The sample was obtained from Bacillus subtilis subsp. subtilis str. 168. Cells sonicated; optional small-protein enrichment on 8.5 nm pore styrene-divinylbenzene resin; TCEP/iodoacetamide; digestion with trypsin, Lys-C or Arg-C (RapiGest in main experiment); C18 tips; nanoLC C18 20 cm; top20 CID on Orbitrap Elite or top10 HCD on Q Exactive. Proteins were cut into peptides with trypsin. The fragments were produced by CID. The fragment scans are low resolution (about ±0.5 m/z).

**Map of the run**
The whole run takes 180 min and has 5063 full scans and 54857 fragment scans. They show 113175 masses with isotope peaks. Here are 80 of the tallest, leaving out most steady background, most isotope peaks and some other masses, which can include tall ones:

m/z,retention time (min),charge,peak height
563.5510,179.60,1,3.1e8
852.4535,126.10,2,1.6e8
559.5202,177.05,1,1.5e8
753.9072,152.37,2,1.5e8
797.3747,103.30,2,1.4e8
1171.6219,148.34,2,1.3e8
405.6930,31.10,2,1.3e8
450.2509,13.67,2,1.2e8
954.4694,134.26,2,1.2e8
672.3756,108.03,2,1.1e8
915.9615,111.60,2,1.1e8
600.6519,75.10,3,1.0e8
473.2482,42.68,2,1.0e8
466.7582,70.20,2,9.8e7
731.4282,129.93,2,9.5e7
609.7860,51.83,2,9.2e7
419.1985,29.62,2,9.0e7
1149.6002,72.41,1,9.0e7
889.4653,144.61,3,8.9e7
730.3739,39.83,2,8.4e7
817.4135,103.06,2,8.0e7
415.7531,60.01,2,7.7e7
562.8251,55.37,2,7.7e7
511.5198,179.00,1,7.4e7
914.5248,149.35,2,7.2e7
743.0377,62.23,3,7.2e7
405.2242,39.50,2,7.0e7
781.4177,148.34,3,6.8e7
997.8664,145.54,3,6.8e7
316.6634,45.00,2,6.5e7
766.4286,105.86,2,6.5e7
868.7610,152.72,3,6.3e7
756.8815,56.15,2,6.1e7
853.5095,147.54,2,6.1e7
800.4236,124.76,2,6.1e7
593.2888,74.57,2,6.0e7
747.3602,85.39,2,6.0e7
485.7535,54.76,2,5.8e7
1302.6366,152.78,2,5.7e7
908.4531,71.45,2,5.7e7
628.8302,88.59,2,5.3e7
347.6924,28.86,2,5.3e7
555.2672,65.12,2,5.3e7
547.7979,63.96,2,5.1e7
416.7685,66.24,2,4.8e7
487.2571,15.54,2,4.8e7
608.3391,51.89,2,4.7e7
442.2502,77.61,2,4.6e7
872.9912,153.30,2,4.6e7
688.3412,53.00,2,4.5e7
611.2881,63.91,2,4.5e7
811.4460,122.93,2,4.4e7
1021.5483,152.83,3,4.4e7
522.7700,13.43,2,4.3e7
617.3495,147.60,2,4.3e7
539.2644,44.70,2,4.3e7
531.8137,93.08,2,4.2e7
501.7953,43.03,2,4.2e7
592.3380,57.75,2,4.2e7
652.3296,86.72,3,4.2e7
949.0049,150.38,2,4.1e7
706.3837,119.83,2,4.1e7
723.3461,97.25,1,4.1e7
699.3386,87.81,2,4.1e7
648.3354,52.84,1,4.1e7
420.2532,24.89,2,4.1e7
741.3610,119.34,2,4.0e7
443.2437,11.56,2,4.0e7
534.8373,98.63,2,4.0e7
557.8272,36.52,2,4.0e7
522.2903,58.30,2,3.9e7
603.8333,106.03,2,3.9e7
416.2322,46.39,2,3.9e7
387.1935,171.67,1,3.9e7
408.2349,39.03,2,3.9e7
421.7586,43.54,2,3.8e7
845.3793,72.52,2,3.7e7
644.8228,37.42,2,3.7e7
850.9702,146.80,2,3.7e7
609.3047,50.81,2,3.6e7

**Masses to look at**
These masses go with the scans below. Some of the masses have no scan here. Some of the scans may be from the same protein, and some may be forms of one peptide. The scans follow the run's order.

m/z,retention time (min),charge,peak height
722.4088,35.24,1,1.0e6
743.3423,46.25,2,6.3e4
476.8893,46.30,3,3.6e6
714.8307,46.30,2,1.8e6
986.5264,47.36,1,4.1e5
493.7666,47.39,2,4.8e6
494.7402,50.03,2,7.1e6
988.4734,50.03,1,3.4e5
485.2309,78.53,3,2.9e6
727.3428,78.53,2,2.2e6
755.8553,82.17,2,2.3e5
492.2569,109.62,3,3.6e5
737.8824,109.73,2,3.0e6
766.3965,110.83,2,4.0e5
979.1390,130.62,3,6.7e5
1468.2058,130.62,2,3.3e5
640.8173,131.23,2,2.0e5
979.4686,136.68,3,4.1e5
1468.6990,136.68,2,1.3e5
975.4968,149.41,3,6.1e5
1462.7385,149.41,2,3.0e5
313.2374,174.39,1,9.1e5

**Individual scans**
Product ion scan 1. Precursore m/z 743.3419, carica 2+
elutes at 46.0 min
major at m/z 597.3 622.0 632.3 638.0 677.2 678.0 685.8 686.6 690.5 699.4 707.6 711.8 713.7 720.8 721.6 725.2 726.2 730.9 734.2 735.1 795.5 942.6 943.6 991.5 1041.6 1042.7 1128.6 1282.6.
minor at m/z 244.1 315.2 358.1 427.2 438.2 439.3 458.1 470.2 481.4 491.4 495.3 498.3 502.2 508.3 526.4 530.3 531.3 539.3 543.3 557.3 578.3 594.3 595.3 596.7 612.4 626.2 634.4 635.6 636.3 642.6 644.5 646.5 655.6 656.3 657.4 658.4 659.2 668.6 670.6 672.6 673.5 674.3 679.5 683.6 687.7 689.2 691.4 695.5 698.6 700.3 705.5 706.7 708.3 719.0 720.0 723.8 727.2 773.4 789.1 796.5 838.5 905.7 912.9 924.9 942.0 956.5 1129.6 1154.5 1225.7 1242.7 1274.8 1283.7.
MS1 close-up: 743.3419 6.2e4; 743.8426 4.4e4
Call: unknown

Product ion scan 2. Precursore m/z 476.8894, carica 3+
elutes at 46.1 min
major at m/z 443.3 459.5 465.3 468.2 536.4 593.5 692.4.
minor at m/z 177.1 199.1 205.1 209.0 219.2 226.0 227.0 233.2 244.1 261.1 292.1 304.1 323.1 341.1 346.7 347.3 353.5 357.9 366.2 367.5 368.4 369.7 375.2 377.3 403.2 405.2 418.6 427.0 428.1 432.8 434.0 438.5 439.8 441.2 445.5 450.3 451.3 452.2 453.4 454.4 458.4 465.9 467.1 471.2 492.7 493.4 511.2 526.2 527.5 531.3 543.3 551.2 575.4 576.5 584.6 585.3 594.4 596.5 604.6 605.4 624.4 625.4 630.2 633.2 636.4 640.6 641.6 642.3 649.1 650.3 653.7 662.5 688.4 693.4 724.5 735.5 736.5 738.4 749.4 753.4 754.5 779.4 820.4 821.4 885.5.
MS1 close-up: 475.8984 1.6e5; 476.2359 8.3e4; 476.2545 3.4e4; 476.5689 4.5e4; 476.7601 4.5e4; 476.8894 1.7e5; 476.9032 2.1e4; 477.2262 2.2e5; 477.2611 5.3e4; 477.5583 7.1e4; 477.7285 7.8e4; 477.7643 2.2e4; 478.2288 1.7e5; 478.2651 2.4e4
Call: DQNSVFYHYQK, 99%
From: Trehalose-6-phosphate hydrolase (treA, P39795)
Ion assignments:
- y5++, 369.7
- y6, 885.5
- y6++, 443.3
- y7++, 492.7
- y8++, 536.4
- y9++, 593.5
- b2, 244.1
- b6++, 346.7
- y9-H2O++, 584.6
- b2-H2O, 226.0
- b2-NH3, 227.0

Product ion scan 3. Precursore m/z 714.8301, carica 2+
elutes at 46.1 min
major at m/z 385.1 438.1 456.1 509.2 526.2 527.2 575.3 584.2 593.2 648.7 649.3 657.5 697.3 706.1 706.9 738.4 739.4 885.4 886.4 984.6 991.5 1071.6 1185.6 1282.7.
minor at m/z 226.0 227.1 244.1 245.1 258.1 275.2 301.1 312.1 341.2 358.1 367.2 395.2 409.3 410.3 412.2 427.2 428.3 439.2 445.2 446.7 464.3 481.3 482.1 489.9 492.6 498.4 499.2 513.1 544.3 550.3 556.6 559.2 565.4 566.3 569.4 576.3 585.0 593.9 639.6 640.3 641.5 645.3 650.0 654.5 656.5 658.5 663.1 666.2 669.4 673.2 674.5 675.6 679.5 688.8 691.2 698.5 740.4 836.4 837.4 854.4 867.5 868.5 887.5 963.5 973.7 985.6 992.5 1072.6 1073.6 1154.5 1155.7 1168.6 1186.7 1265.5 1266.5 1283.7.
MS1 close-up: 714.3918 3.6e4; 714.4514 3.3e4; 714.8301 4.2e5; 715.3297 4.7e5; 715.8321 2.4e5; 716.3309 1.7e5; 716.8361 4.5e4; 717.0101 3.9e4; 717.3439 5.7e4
Call: DQNSVFYHYQK, 99%
From: Trehalose-6-phosphate hydrolase (treA, P39795)
Ion assignments:
- y2, 275.2
- y4, 575.3
- y5, 738.4
- y6, 885.4
- y7, 984.6
- y8, 1071.6
- y9, 1185.6
- y10++, 657.5
- b2, 244.1
- b3, 358.1
- b4, 445.2
- b5, 544.3
- b7, 854.4
- b8, 991.5
- b9, 1154.5
- b10, 1282.7
- y6-H2O, 867.5
- y6-NH3, 868.5
- y9-NH3, 1168.6
- b2-H2O, 226.0
- b2-NH3, 227.1
- b3-NH3, 341.2
- b4-H2O, 427.2
- b7-H2O, 836.4
- b7-NH3, 837.4
- b10-NH3, 1265.5
- a8, 963.5
- prec-H2O++, 706.1
- y4 M+1, 576.3
- y5 M+1, 739.4
- y6 M+1, 886.4
- y7 M+1, 985.6
- b8 M+1, 992.5
- y8 M+1, 1072.6
- b9 M+1, 1155.7
- y9 M+1, 1186.7
- b10-NH3 M+1, 1266.5
- b10 M+1, 1283.7

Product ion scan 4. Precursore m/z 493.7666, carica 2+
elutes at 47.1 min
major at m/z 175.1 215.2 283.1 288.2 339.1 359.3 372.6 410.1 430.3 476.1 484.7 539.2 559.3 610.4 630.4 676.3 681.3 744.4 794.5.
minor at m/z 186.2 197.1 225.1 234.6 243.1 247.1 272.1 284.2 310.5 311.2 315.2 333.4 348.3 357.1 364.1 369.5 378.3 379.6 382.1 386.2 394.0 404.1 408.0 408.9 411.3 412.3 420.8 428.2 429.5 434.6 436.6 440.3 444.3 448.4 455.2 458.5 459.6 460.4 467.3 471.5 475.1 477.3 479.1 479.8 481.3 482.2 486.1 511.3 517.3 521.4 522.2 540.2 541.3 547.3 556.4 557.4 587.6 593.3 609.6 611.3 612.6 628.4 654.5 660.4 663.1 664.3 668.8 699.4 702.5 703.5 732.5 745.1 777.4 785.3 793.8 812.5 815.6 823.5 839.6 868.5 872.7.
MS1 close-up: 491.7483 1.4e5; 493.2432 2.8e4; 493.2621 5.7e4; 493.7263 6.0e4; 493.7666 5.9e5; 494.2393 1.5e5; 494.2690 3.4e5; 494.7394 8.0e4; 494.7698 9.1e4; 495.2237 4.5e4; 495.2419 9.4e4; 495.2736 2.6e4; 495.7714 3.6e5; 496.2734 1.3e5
Call: EINAEAALR, 99%
From: Trehalose-6-phosphate hydrolase (treA, P39795)
Ion assignments:
- y1, 175.1
- y2, 288.2
- y3, 359.3
- y4, 430.3
- y5, 559.3
- y6, 630.4
- y7, 744.4
- y7++, 372.6
- b2, 243.1
- b3, 357.1
- b4, 428.2
- b5, 557.4
- b7, 699.4
- b8, 812.5
- b2-H2O, 225.1
- b3-H2O, 339.1
- b6-H2O, 610.4
- b8-H2O, 794.5
- a2, 215.2
- prec-H2O++, 484.7

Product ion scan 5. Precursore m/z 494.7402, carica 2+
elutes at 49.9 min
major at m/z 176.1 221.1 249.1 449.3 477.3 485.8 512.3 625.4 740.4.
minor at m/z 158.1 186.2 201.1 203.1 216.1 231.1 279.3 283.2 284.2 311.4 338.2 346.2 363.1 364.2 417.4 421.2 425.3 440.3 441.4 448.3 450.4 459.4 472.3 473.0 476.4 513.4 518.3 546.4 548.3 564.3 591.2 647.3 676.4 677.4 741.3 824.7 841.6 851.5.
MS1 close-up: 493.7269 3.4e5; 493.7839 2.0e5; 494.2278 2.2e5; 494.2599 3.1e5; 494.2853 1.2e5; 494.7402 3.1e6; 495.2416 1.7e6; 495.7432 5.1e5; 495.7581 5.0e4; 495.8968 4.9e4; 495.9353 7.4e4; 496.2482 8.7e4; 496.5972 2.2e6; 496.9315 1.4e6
Call: FTDISSYR, 99%
From: Trehalose-6-phosphate hydrolase (treA, P39795)
Ion assignments:
- y2, 338.2
- y3, 425.3
- y4, 512.3
- y5, 625.4
- y6, 740.4
- y7, 841.6
- b2, 249.1
- b3, 364.2
- b4, 477.3
- b5, 564.3
- y1-NH3, 158.1
- b3-H2O, 346.2
- a2, 221.1
- a4, 449.3
- prec-H2O++, 485.8
- y4 M+1, 513.4
- y6 M+1, 741.3

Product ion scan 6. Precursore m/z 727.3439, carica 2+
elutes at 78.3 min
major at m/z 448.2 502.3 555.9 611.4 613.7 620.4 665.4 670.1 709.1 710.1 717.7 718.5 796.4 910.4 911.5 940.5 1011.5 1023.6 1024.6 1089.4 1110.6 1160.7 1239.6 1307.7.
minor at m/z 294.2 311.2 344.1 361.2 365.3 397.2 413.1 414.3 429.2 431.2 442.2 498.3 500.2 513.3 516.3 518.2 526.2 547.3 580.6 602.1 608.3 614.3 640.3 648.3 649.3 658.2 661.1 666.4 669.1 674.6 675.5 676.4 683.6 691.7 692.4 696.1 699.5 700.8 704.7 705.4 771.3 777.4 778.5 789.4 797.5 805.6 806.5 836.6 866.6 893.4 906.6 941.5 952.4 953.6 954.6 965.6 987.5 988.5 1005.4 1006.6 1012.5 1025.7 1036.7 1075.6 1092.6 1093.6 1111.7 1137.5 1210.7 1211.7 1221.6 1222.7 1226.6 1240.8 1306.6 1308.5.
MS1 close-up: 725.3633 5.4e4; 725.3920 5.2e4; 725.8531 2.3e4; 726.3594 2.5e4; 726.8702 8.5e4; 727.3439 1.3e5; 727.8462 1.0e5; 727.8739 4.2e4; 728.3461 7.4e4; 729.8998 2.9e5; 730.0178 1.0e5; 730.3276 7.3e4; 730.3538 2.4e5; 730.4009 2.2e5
Call: DVESLNMYHAFK, 99%
From: Trehalose-6-phosphate hydrolase (treA, P39795)
Ion assignments:
- y2, 294.2
- y3, 365.3
- y4, 502.3
- y5, 665.4
- y6, 796.4
- y7, 910.4
- y8, 1023.6
- y9, 1110.6
- y9++, 555.9
- y10, 1239.6
- y10++, 620.4
- y11++, 670.1
- b3, 344.1
- b4, 431.2
- b6, 658.2
- b7, 789.4
- b8, 952.4
- b9, 1089.4
- b10, 1160.7
- b11, 1307.7
- y5-NH3, 648.3
- y7-NH3, 893.4
- y9-H2O, 1092.6
- y9-NH3, 1093.6
- y10-H2O, 1221.6
- y10-H2O++, 611.4
- b4-H2O, 413.1
- b5-H2O, 526.2
- b6-H2O, 640.3
- b7-H2O, 771.3
- a5, 516.3
- prec-H2O++, 718.5
- y5-NH3 M+1, 649.3
- y5 M+1, 666.4
- y6 M+1, 797.5
- y7 M+1, 911.5
- y8 M+1, 1024.6
- y9 M+1, 1111.7
- y10-H2O M+1, 1222.7
- y10 M+1, 1240.8
- b11 M+1, 1308.5

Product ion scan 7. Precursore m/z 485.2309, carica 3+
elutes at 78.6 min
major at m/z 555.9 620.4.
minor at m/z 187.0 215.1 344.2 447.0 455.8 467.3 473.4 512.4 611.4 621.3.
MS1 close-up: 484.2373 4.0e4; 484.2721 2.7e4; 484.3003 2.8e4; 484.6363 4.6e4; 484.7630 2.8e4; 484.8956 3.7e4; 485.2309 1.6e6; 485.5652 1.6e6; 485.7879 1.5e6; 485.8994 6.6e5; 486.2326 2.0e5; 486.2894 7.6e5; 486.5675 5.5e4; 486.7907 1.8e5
The same neutral mass as scan 6, at another charge and at about the same time. Recurring here: that scan's b3, y9++ and y10++.
Call: DVESLNMYHAFK, 90%
From: Trehalose-6-phosphate hydrolase (treA, P39795)
Ion assignments:
- y7++, 455.8
- y8++, 512.4
- y9++, 555.9
- y10++, 620.4
- b2, 215.1
- b3, 344.2
- y10-H2O++, 611.4
- a2, 187.0

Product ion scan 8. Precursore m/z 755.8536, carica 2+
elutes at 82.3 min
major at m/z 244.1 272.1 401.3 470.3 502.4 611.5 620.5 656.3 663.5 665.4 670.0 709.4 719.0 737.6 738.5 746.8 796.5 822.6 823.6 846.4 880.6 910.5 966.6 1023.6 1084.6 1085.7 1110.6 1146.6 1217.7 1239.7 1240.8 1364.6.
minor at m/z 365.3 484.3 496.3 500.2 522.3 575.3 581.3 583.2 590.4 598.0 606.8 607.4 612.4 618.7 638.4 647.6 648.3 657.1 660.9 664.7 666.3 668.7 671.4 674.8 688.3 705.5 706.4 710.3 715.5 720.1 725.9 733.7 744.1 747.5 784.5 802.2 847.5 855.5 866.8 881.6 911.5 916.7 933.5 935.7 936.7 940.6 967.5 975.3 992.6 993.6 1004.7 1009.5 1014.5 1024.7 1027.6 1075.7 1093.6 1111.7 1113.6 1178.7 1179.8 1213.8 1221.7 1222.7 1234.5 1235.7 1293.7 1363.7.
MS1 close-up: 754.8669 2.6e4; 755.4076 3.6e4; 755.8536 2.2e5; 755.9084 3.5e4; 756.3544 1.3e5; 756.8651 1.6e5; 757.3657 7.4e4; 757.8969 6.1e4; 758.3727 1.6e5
Against scan 6, this peptide measures about 57.02 Da heavier. Shared peaks include scan 6's y5, y6, y7, y8, y9, y10, y10++ and y11++. Shifted by that mass: scan 6's b3 to 401.3, b6 to 715.5, b7 to 846.4, b8 to 1009.5, b9 to 1146.6.
Call: (cam)-DVESLNMYHAFK, 85%
From: Trehalose-6-phosphate hydrolase (treA, P39795)
Ion assignments:
- y3, 365.3
- y4, 502.4
- y5, 665.4
- y6, 796.5
- y7, 910.5
- y8, 1023.6
- y9, 1110.6
- y10, 1239.7
- y10++, 620.5
- y11++, 670.0
- b2, 272.1
- b3, 401.3
- b6, 715.5
- b7, 846.4
- b8, 1009.5
- b9, 1146.6
- b10, 1217.7
- b11, 1364.6
- y4-H2O, 484.3
- y5-NH3, 648.3
- y9-NH3, 1093.6
- b4-H2O, 470.3
- a2, 244.1
- prec-H2O++, 746.8
- y5 M+1, 666.3
- b7 M+1, 847.5
- y7 M+1, 911.5
- y8 M+1, 1024.7
- y9 M+1, 1111.7
- y10 M+1, 1240.8

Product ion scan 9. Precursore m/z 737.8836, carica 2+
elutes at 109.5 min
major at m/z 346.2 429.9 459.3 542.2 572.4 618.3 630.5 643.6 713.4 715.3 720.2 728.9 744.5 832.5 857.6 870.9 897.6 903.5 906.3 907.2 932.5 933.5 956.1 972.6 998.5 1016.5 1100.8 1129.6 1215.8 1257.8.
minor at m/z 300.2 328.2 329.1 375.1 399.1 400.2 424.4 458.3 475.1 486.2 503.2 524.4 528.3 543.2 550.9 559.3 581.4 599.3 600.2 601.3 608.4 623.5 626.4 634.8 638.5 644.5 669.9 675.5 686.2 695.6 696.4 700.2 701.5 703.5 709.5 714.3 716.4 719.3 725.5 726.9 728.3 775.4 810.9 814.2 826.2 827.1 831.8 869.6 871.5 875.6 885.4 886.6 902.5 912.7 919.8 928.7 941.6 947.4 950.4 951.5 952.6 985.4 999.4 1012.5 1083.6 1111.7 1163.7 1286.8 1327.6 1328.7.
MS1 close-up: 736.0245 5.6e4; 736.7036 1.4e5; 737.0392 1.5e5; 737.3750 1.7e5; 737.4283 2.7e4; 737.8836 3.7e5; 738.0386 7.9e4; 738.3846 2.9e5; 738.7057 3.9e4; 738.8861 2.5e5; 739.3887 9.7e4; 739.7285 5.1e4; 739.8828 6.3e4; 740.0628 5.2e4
Call: GMADQDITAILQAK, 99%
From: Trehalose-6-phosphate hydrolase (treA, P39795)
Ion assignments:
- y3, 346.2
- y4, 459.3
- y5, 572.4
- y6, 643.6
- y7, 744.5
- y8, 857.6
- y9, 972.6
- y10, 1100.8
- y10++, 550.9
- y11, 1215.8
- y11++, 608.4
- y12, 1286.8
- y13++, 709.5
- b4, 375.1
- b5, 503.2
- b6, 618.3
- b8, 832.5
- b9, 903.5
- b10, 1016.5
- b11, 1129.6
- b12, 1257.8
- b13, 1328.7
- y3-H2O, 328.2
- y6-NH3, 626.4
- y10-NH3, 1083.6
- b5-NH3, 486.2
- b6-H2O, 600.2
- b7-H2O, 713.4
- b9-H2O, 885.4
- b10-H2O, 998.5
- b11-H2O, 1111.7
- a5, 475.1
- a7, 703.5
- prec-H2O++, 728.9
- y6 M+1, 644.5
- b7-H2O M+1, 714.3
- b9-H2O M+1, 886.6

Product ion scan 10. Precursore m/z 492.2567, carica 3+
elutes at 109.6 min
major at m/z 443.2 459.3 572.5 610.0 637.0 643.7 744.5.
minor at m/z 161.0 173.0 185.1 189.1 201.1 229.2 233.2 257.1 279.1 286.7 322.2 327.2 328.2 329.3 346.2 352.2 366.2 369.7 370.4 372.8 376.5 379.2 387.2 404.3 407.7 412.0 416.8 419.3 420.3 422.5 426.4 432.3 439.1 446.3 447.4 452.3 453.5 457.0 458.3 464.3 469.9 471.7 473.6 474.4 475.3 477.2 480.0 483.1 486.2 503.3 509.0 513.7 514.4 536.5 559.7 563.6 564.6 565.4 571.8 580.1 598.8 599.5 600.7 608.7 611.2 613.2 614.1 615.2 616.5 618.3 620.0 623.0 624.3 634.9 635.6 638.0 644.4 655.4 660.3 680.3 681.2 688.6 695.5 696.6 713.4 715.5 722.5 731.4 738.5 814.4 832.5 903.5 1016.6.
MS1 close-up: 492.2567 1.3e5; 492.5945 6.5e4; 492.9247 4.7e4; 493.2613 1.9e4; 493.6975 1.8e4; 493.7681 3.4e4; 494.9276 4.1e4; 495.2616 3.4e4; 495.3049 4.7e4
The same neutral mass as scan 9, at another charge and at about the same time. The peaks in common include scan 9's b6, b8, b9, b10, y3, y4, y5 and y7.
Call: GMADQDITAILQAK, 99%
From: Trehalose-6-phosphate hydrolase (treA, P39795)
Ion assignments:
- y3, 346.2
- y4, 459.3
- y5, 572.5
- y7, 744.5
- y7++, 372.8
- b2, 189.1
- b6, 618.3
- b7, 731.4
- b8, 832.5
- b8++, 416.8
- b9, 903.5
- b10, 1016.6
- b11++, 565.4
- y3-H2O, 328.2
- y12-H2O++, 634.9
- b8-H2O, 814.4
- b9-H2O++, 443.2
- y6 or y12++, 643.7

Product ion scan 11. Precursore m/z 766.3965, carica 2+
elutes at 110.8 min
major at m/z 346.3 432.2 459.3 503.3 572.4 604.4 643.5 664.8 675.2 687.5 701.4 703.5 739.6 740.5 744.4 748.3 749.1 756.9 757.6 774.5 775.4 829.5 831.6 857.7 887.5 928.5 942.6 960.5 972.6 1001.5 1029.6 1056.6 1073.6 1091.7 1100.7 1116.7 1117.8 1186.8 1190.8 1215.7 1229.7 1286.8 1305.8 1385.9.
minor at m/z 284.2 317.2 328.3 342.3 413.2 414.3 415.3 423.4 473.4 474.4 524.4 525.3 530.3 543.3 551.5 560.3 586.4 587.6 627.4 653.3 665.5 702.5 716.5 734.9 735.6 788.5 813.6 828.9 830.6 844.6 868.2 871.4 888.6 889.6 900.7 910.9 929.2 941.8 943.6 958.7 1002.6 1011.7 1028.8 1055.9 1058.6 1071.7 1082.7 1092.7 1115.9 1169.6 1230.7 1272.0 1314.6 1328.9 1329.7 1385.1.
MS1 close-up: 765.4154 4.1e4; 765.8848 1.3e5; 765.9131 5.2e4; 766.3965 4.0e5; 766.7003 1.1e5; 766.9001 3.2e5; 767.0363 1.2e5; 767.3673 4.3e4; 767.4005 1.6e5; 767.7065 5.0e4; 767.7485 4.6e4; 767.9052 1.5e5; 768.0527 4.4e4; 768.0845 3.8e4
Compared with scan 9, this peptide measures about 57.03 Da heavier. The peaks in common include that scan's y5, y6, y7, y8, y9, y10, y11 and y12. Moved by the same mass: scan 9's b4 to 432.2, b5 to 560.3, b6 to 675.2, b8 to 889.6, b9 to 960.5.
Call: (cam)-GMADQDITAILQAK, 60% or GM(cam)ADQDITAILQAK, 10%
Localization is not certain.
From: Trehalose-6-phosphate hydrolase (treA, P39795), if the peptide is right
Ion assignments (best match):
- y3, 346.3
- y4, 459.3
- y5, 572.4
- y6, 643.5
- y7, 744.4
- y8, 857.7
- y9, 972.6
- y10, 1100.7
- y11, 1215.7
- y12, 1286.8
- b3, 317.2
- b4, 432.2
- b5, 560.3
- b6, 675.2
- b8, 889.6
- b9, 960.5
- b10, 1073.6
- b11, 1186.8
- b12, 1314.6
- y3-H2O, 328.3
- y10-H2O, 1082.7
- b5-NH3, 543.3
- b8-H2O, 871.4
- b10-NH3, 1056.6
- b11-NH3, 1169.6
- prec-H2O++, 757.6

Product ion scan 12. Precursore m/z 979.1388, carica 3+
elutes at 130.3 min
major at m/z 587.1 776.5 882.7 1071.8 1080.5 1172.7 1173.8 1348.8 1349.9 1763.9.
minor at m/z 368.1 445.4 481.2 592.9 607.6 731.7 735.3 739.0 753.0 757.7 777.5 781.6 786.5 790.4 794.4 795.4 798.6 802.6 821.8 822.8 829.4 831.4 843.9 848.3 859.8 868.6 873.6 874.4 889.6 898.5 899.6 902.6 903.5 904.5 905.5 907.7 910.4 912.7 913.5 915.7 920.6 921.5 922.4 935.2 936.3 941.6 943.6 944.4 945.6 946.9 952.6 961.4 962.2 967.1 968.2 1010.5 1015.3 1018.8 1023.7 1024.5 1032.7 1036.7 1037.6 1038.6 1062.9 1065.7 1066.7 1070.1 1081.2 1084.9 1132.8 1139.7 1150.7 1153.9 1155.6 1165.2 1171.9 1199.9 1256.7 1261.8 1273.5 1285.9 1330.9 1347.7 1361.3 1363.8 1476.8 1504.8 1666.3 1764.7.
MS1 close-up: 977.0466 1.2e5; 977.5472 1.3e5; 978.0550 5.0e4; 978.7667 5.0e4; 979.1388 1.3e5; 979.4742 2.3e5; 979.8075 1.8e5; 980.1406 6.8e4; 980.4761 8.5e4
Call: TPVQWDATENGGFTTGTPWIPVAGNYR, 90%
From: Trehalose-6-phosphate hydrolase (treA, P39795)
Ion assignments:
- y7, 776.5
- y8, 889.6
- y10, 1172.7
- y10++, 587.1
- y12, 1330.9
- b7, 798.6
- b8, 899.6
- b14, 1504.8
- b14++, 753.0
- b17, 1763.9
- b17++, 882.7
- b20++, 1080.5
- y10-NH3, 1155.6
- b15-H2O++, 794.4
- b17-H2O++, 873.6
- b20-H2O++, 1071.8
- y7 M+1, 777.5
- y10 M+1, 1173.8
- b17 M+1, 1764.7

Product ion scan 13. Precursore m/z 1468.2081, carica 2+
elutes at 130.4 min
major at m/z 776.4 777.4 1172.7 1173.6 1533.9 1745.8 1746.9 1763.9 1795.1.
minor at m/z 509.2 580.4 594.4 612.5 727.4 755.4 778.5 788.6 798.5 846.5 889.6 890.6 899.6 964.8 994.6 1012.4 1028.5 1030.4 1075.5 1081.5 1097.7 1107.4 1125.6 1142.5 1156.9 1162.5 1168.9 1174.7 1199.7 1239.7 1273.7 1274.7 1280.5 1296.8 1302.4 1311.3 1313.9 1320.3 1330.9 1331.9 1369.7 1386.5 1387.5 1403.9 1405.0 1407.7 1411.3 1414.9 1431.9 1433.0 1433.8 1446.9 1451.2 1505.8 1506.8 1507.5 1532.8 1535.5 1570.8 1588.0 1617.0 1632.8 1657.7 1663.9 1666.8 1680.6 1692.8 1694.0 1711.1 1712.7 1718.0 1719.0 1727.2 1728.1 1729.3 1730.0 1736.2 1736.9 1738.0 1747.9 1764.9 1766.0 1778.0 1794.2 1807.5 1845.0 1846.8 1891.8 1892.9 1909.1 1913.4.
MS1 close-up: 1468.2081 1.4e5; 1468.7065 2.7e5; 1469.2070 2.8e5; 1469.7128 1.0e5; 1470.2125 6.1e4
Same neutral mass as scan 12, at another charge and at about the same time. Recurring here: scan 12's b7, b8, b17, y7, y8, y10 and y12.
Call: TPVQWDATENGGFTTGTPWIPVAGNYR, 99%
From: Trehalose-6-phosphate hydrolase (treA, P39795)
Ion assignments:
- y4, 509.2
- y5, 580.4
- y7, 776.4
- y8, 889.6
- y9, 1075.5
- y10, 1172.7
- y11, 1273.7
- y12, 1330.9
- y13, 1431.9
- y14, 1532.8
- y16, 1736.9
- y17, 1794.2
- b5, 612.5
- b6, 727.4
- b7, 798.5
- b8, 899.6
- b9, 1028.5
- b10, 1142.5
- b11, 1199.7
- b13, 1403.9
- b17, 1763.9
- y13-NH3, 1414.9
- y16-H2O, 1719.0
- b5-H2O, 594.4
- b10-NH3, 1125.6
- b12-NH3, 1239.7
- b17-H2O, 1745.8
- b17-NH3, 1746.9
- y7 M+1, 777.4
- y8 M+1, 890.6
- y11 M+1, 1274.7
- y12 M+1, 1331.9
- b13 M+1, 1405.0
- y16 M+1, 1738.0
- b17-NH3 M+1, 1747.9
- b17 M+1, 1764.9

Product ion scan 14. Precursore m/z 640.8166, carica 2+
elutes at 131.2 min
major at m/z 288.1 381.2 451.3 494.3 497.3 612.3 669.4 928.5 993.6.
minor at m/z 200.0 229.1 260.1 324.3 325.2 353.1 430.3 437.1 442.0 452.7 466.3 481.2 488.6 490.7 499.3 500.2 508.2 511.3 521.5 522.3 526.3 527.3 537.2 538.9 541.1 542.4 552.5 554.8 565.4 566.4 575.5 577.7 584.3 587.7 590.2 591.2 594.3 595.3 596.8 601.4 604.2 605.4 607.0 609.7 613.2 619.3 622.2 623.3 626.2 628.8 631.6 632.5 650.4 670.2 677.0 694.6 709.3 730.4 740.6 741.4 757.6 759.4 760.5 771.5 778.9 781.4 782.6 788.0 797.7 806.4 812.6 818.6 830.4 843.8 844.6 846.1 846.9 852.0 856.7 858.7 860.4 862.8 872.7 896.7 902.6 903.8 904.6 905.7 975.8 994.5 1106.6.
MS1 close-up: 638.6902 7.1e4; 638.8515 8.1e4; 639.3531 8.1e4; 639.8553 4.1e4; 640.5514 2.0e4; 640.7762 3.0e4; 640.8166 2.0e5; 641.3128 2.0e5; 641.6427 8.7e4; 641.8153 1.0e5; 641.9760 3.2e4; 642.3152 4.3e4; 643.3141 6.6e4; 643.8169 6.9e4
Call: (cam)-DDPNIFAYLR, 85% or D(cam)DPNIFAYLR, 5%
Localization is not certain.
From: Trehalose-6-phosphate hydrolase (treA, P39795)
Ion assignments (best match):
- y3, 451.3
- y4, 522.3
- y5, 669.4
- y6, 782.6
- y8, 993.6
- y8++, 497.3
- b2, 288.1
- b4, 499.3
- b5, 612.3
- b6, 759.4
- b7, 830.4
- b9, 1106.6
- b4-H2O, 481.2
- b5-H2O, 594.3
- a2, 260.1
- prec-H2O++, 631.6
- b5 M+1, 613.2
- b6 M+1, 760.5
- y8 M+1, 994.5

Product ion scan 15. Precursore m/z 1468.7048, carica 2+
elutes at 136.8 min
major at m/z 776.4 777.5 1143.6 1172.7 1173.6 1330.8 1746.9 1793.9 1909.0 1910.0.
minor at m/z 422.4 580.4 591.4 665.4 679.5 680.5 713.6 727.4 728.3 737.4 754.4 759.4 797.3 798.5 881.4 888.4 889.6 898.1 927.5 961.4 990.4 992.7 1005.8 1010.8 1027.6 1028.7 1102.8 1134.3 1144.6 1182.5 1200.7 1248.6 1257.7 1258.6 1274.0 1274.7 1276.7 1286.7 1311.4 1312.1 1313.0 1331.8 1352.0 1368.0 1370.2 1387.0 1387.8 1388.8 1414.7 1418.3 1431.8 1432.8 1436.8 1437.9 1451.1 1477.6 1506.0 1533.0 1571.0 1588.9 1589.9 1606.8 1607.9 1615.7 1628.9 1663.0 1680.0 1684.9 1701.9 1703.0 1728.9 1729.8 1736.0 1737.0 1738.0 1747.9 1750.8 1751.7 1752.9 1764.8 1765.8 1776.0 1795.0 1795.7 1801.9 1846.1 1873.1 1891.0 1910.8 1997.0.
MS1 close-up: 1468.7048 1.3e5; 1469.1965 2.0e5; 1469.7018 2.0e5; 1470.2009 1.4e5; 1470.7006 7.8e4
Compared with scan 13, the neutral mass is about 0.99 Da heavier. Recurring here: scan 13's y7, y8, y10, y12, y13, y14, y16 and y17.
Call: TPVQWDATEN(deam)GGFTTGTPWIPVAGNYR, 90%
From: Trehalose-6-phosphate hydrolase (treA, P39795)
Ion assignments:
- y5, 580.4
- y6, 679.5
- y7, 776.4
- y8, 889.6
- y10, 1172.7
- y12, 1330.8
- y13, 1431.8
- y14, 1533.0
- y15, 1680.0
- y16, 1737.0
- y17, 1793.9
- y18, 1909.0
- y26++, 1418.3
- b6, 727.4
- b7, 798.5
- b10, 1143.6
- b11, 1200.7
- b12, 1257.7
- b15, 1606.8
- b17, 1764.8
- y7-NH3, 759.4
- y13-NH3, 1414.7
- y17-H2O, 1776.0
- y18-H2O, 1891.0
- b8-H2O, 881.4
- b11-H2O, 1182.5
- b15-H2O, 1588.9
- b17-H2O, 1746.9
- y7 M+1, 777.5
- b10 M+1, 1144.6
- y10 M+1, 1173.6
- y12 M+1, 1331.8
- y13 M+1, 1432.8
- b15 M+1, 1607.9
- y16 M+1, 1738.0
- b17 M+1, 1765.8
- y17 M+1, 1795.0
- y18 M+1, 1910.0

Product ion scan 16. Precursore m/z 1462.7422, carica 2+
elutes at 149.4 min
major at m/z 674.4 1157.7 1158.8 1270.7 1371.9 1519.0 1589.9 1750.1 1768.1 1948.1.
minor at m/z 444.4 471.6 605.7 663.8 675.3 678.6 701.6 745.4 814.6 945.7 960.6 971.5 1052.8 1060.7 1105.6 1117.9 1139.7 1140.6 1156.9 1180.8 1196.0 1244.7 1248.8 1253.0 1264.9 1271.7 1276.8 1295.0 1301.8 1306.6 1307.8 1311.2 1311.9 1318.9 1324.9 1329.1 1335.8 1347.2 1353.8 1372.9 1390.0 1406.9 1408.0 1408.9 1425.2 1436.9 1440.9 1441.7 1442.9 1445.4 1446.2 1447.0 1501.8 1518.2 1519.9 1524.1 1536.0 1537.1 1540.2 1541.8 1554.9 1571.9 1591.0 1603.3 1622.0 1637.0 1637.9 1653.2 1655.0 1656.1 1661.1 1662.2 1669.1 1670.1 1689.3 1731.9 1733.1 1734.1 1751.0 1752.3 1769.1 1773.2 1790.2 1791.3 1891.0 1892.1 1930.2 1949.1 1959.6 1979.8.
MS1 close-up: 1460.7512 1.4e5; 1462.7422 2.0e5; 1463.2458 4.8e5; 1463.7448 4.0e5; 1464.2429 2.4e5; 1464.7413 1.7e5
Call: LLVINNFYGTEAAFTLPDSLAPDEWK, 99%
From: Trehalose-6-phosphate hydrolase (treA, P39795)
Ion assignments:
- y5, 674.4
- y6, 745.4
- y8, 945.7
- y9, 1060.7
- y10, 1157.7
- y11, 1270.7
- y12, 1371.9
- y13, 1519.0
- y14, 1589.9
- y15, 1661.1
- y16, 1790.2
- y17, 1891.0
- y18, 1948.1
- b7, 814.6
- b11, 1264.9
- b12, 1335.8
- b13, 1406.9
- b15, 1655.0
- b16, 1768.1
- y3-H2O, 444.4
- y10-H2O, 1139.7
- y12-H2O, 1353.8
- y13-NH3, 1501.8
- y14-H2O, 1571.9
- y18-H2O, 1930.2
- b8-NH3, 960.6
- b10-H2O, 1117.9
- b12-NH3, 1318.9
- b14-H2O, 1536.0
- b15-H2O, 1637.0
- b15-NH3, 1637.9
- b16-H2O, 1750.1
- a12, 1307.8
- y5 M+1, 675.3
- y10 M+1, 1158.8
- y11 M+1, 1271.7
- y12 M+1, 1372.9
- b13 M+1, 1408.0
- y13 M+1, 1519.9
- y14 M+1, 1591.0
- b15 M+1, 1656.1
- y15 M+1, 1662.2
- b16 M+1, 1769.1
- y16 M+1, 1791.3
- y17 M+1, 1892.1
- y18 M+1, 1949.1

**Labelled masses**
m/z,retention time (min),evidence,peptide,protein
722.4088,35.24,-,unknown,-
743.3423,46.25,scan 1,unknown,-
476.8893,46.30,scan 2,DQNSVFYHYQK,treA
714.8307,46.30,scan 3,DQNSVFYHYQK,treA
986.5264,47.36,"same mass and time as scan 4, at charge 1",EINAEAALR,treA
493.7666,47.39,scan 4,EINAEAALR,treA
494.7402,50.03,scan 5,FTDISSYR,treA
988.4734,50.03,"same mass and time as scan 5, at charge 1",FTDISSYR,treA
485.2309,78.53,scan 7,DVESLNMYHAFK,treA
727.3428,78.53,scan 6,DVESLNMYHAFK,treA
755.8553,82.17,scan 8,(cam)-DVESLNMYHAFK,treA
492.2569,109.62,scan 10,GMADQDITAILQAK,treA
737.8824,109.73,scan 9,GMADQDITAILQAK,treA
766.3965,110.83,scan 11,(cam)-GMADQDITAILQAK (uncertain),"treA, if the peptide is right"
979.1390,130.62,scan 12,TPVQWDATENGGFTTGTPWIPVAGNYR,treA
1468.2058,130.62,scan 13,TPVQWDATENGGFTTGTPWIPVAGNYR,treA
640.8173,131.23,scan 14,(cam)-DDPNIFAYLR (site uncertain),treA
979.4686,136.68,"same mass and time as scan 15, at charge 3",TPVQWDATEN(deam)GGFTTGTPWIPVAGNYR,treA
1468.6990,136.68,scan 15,TPVQWDATEN(deam)GGFTTGTPWIPVAGNYR,treA
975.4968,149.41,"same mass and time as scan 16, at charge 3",LLVINNFYGTEAAFTLPDSLAPDEWK,treA
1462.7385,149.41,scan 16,LLVINNFYGTEAAFTLPDSLAPDEWK,treA
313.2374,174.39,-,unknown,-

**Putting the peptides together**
- Scans 2, 3, 4, 5, 6, 7, 8, 9, 10, 12, 13, 14, 15 and 16: 8 peptides of Trehalose-6-phosphate hydrolase (treA, P39795). These scans cover residues 377-396, 399-412, 419-465, 487-496 and 503-528 of its 561 residues. Scan 11 may belong here too.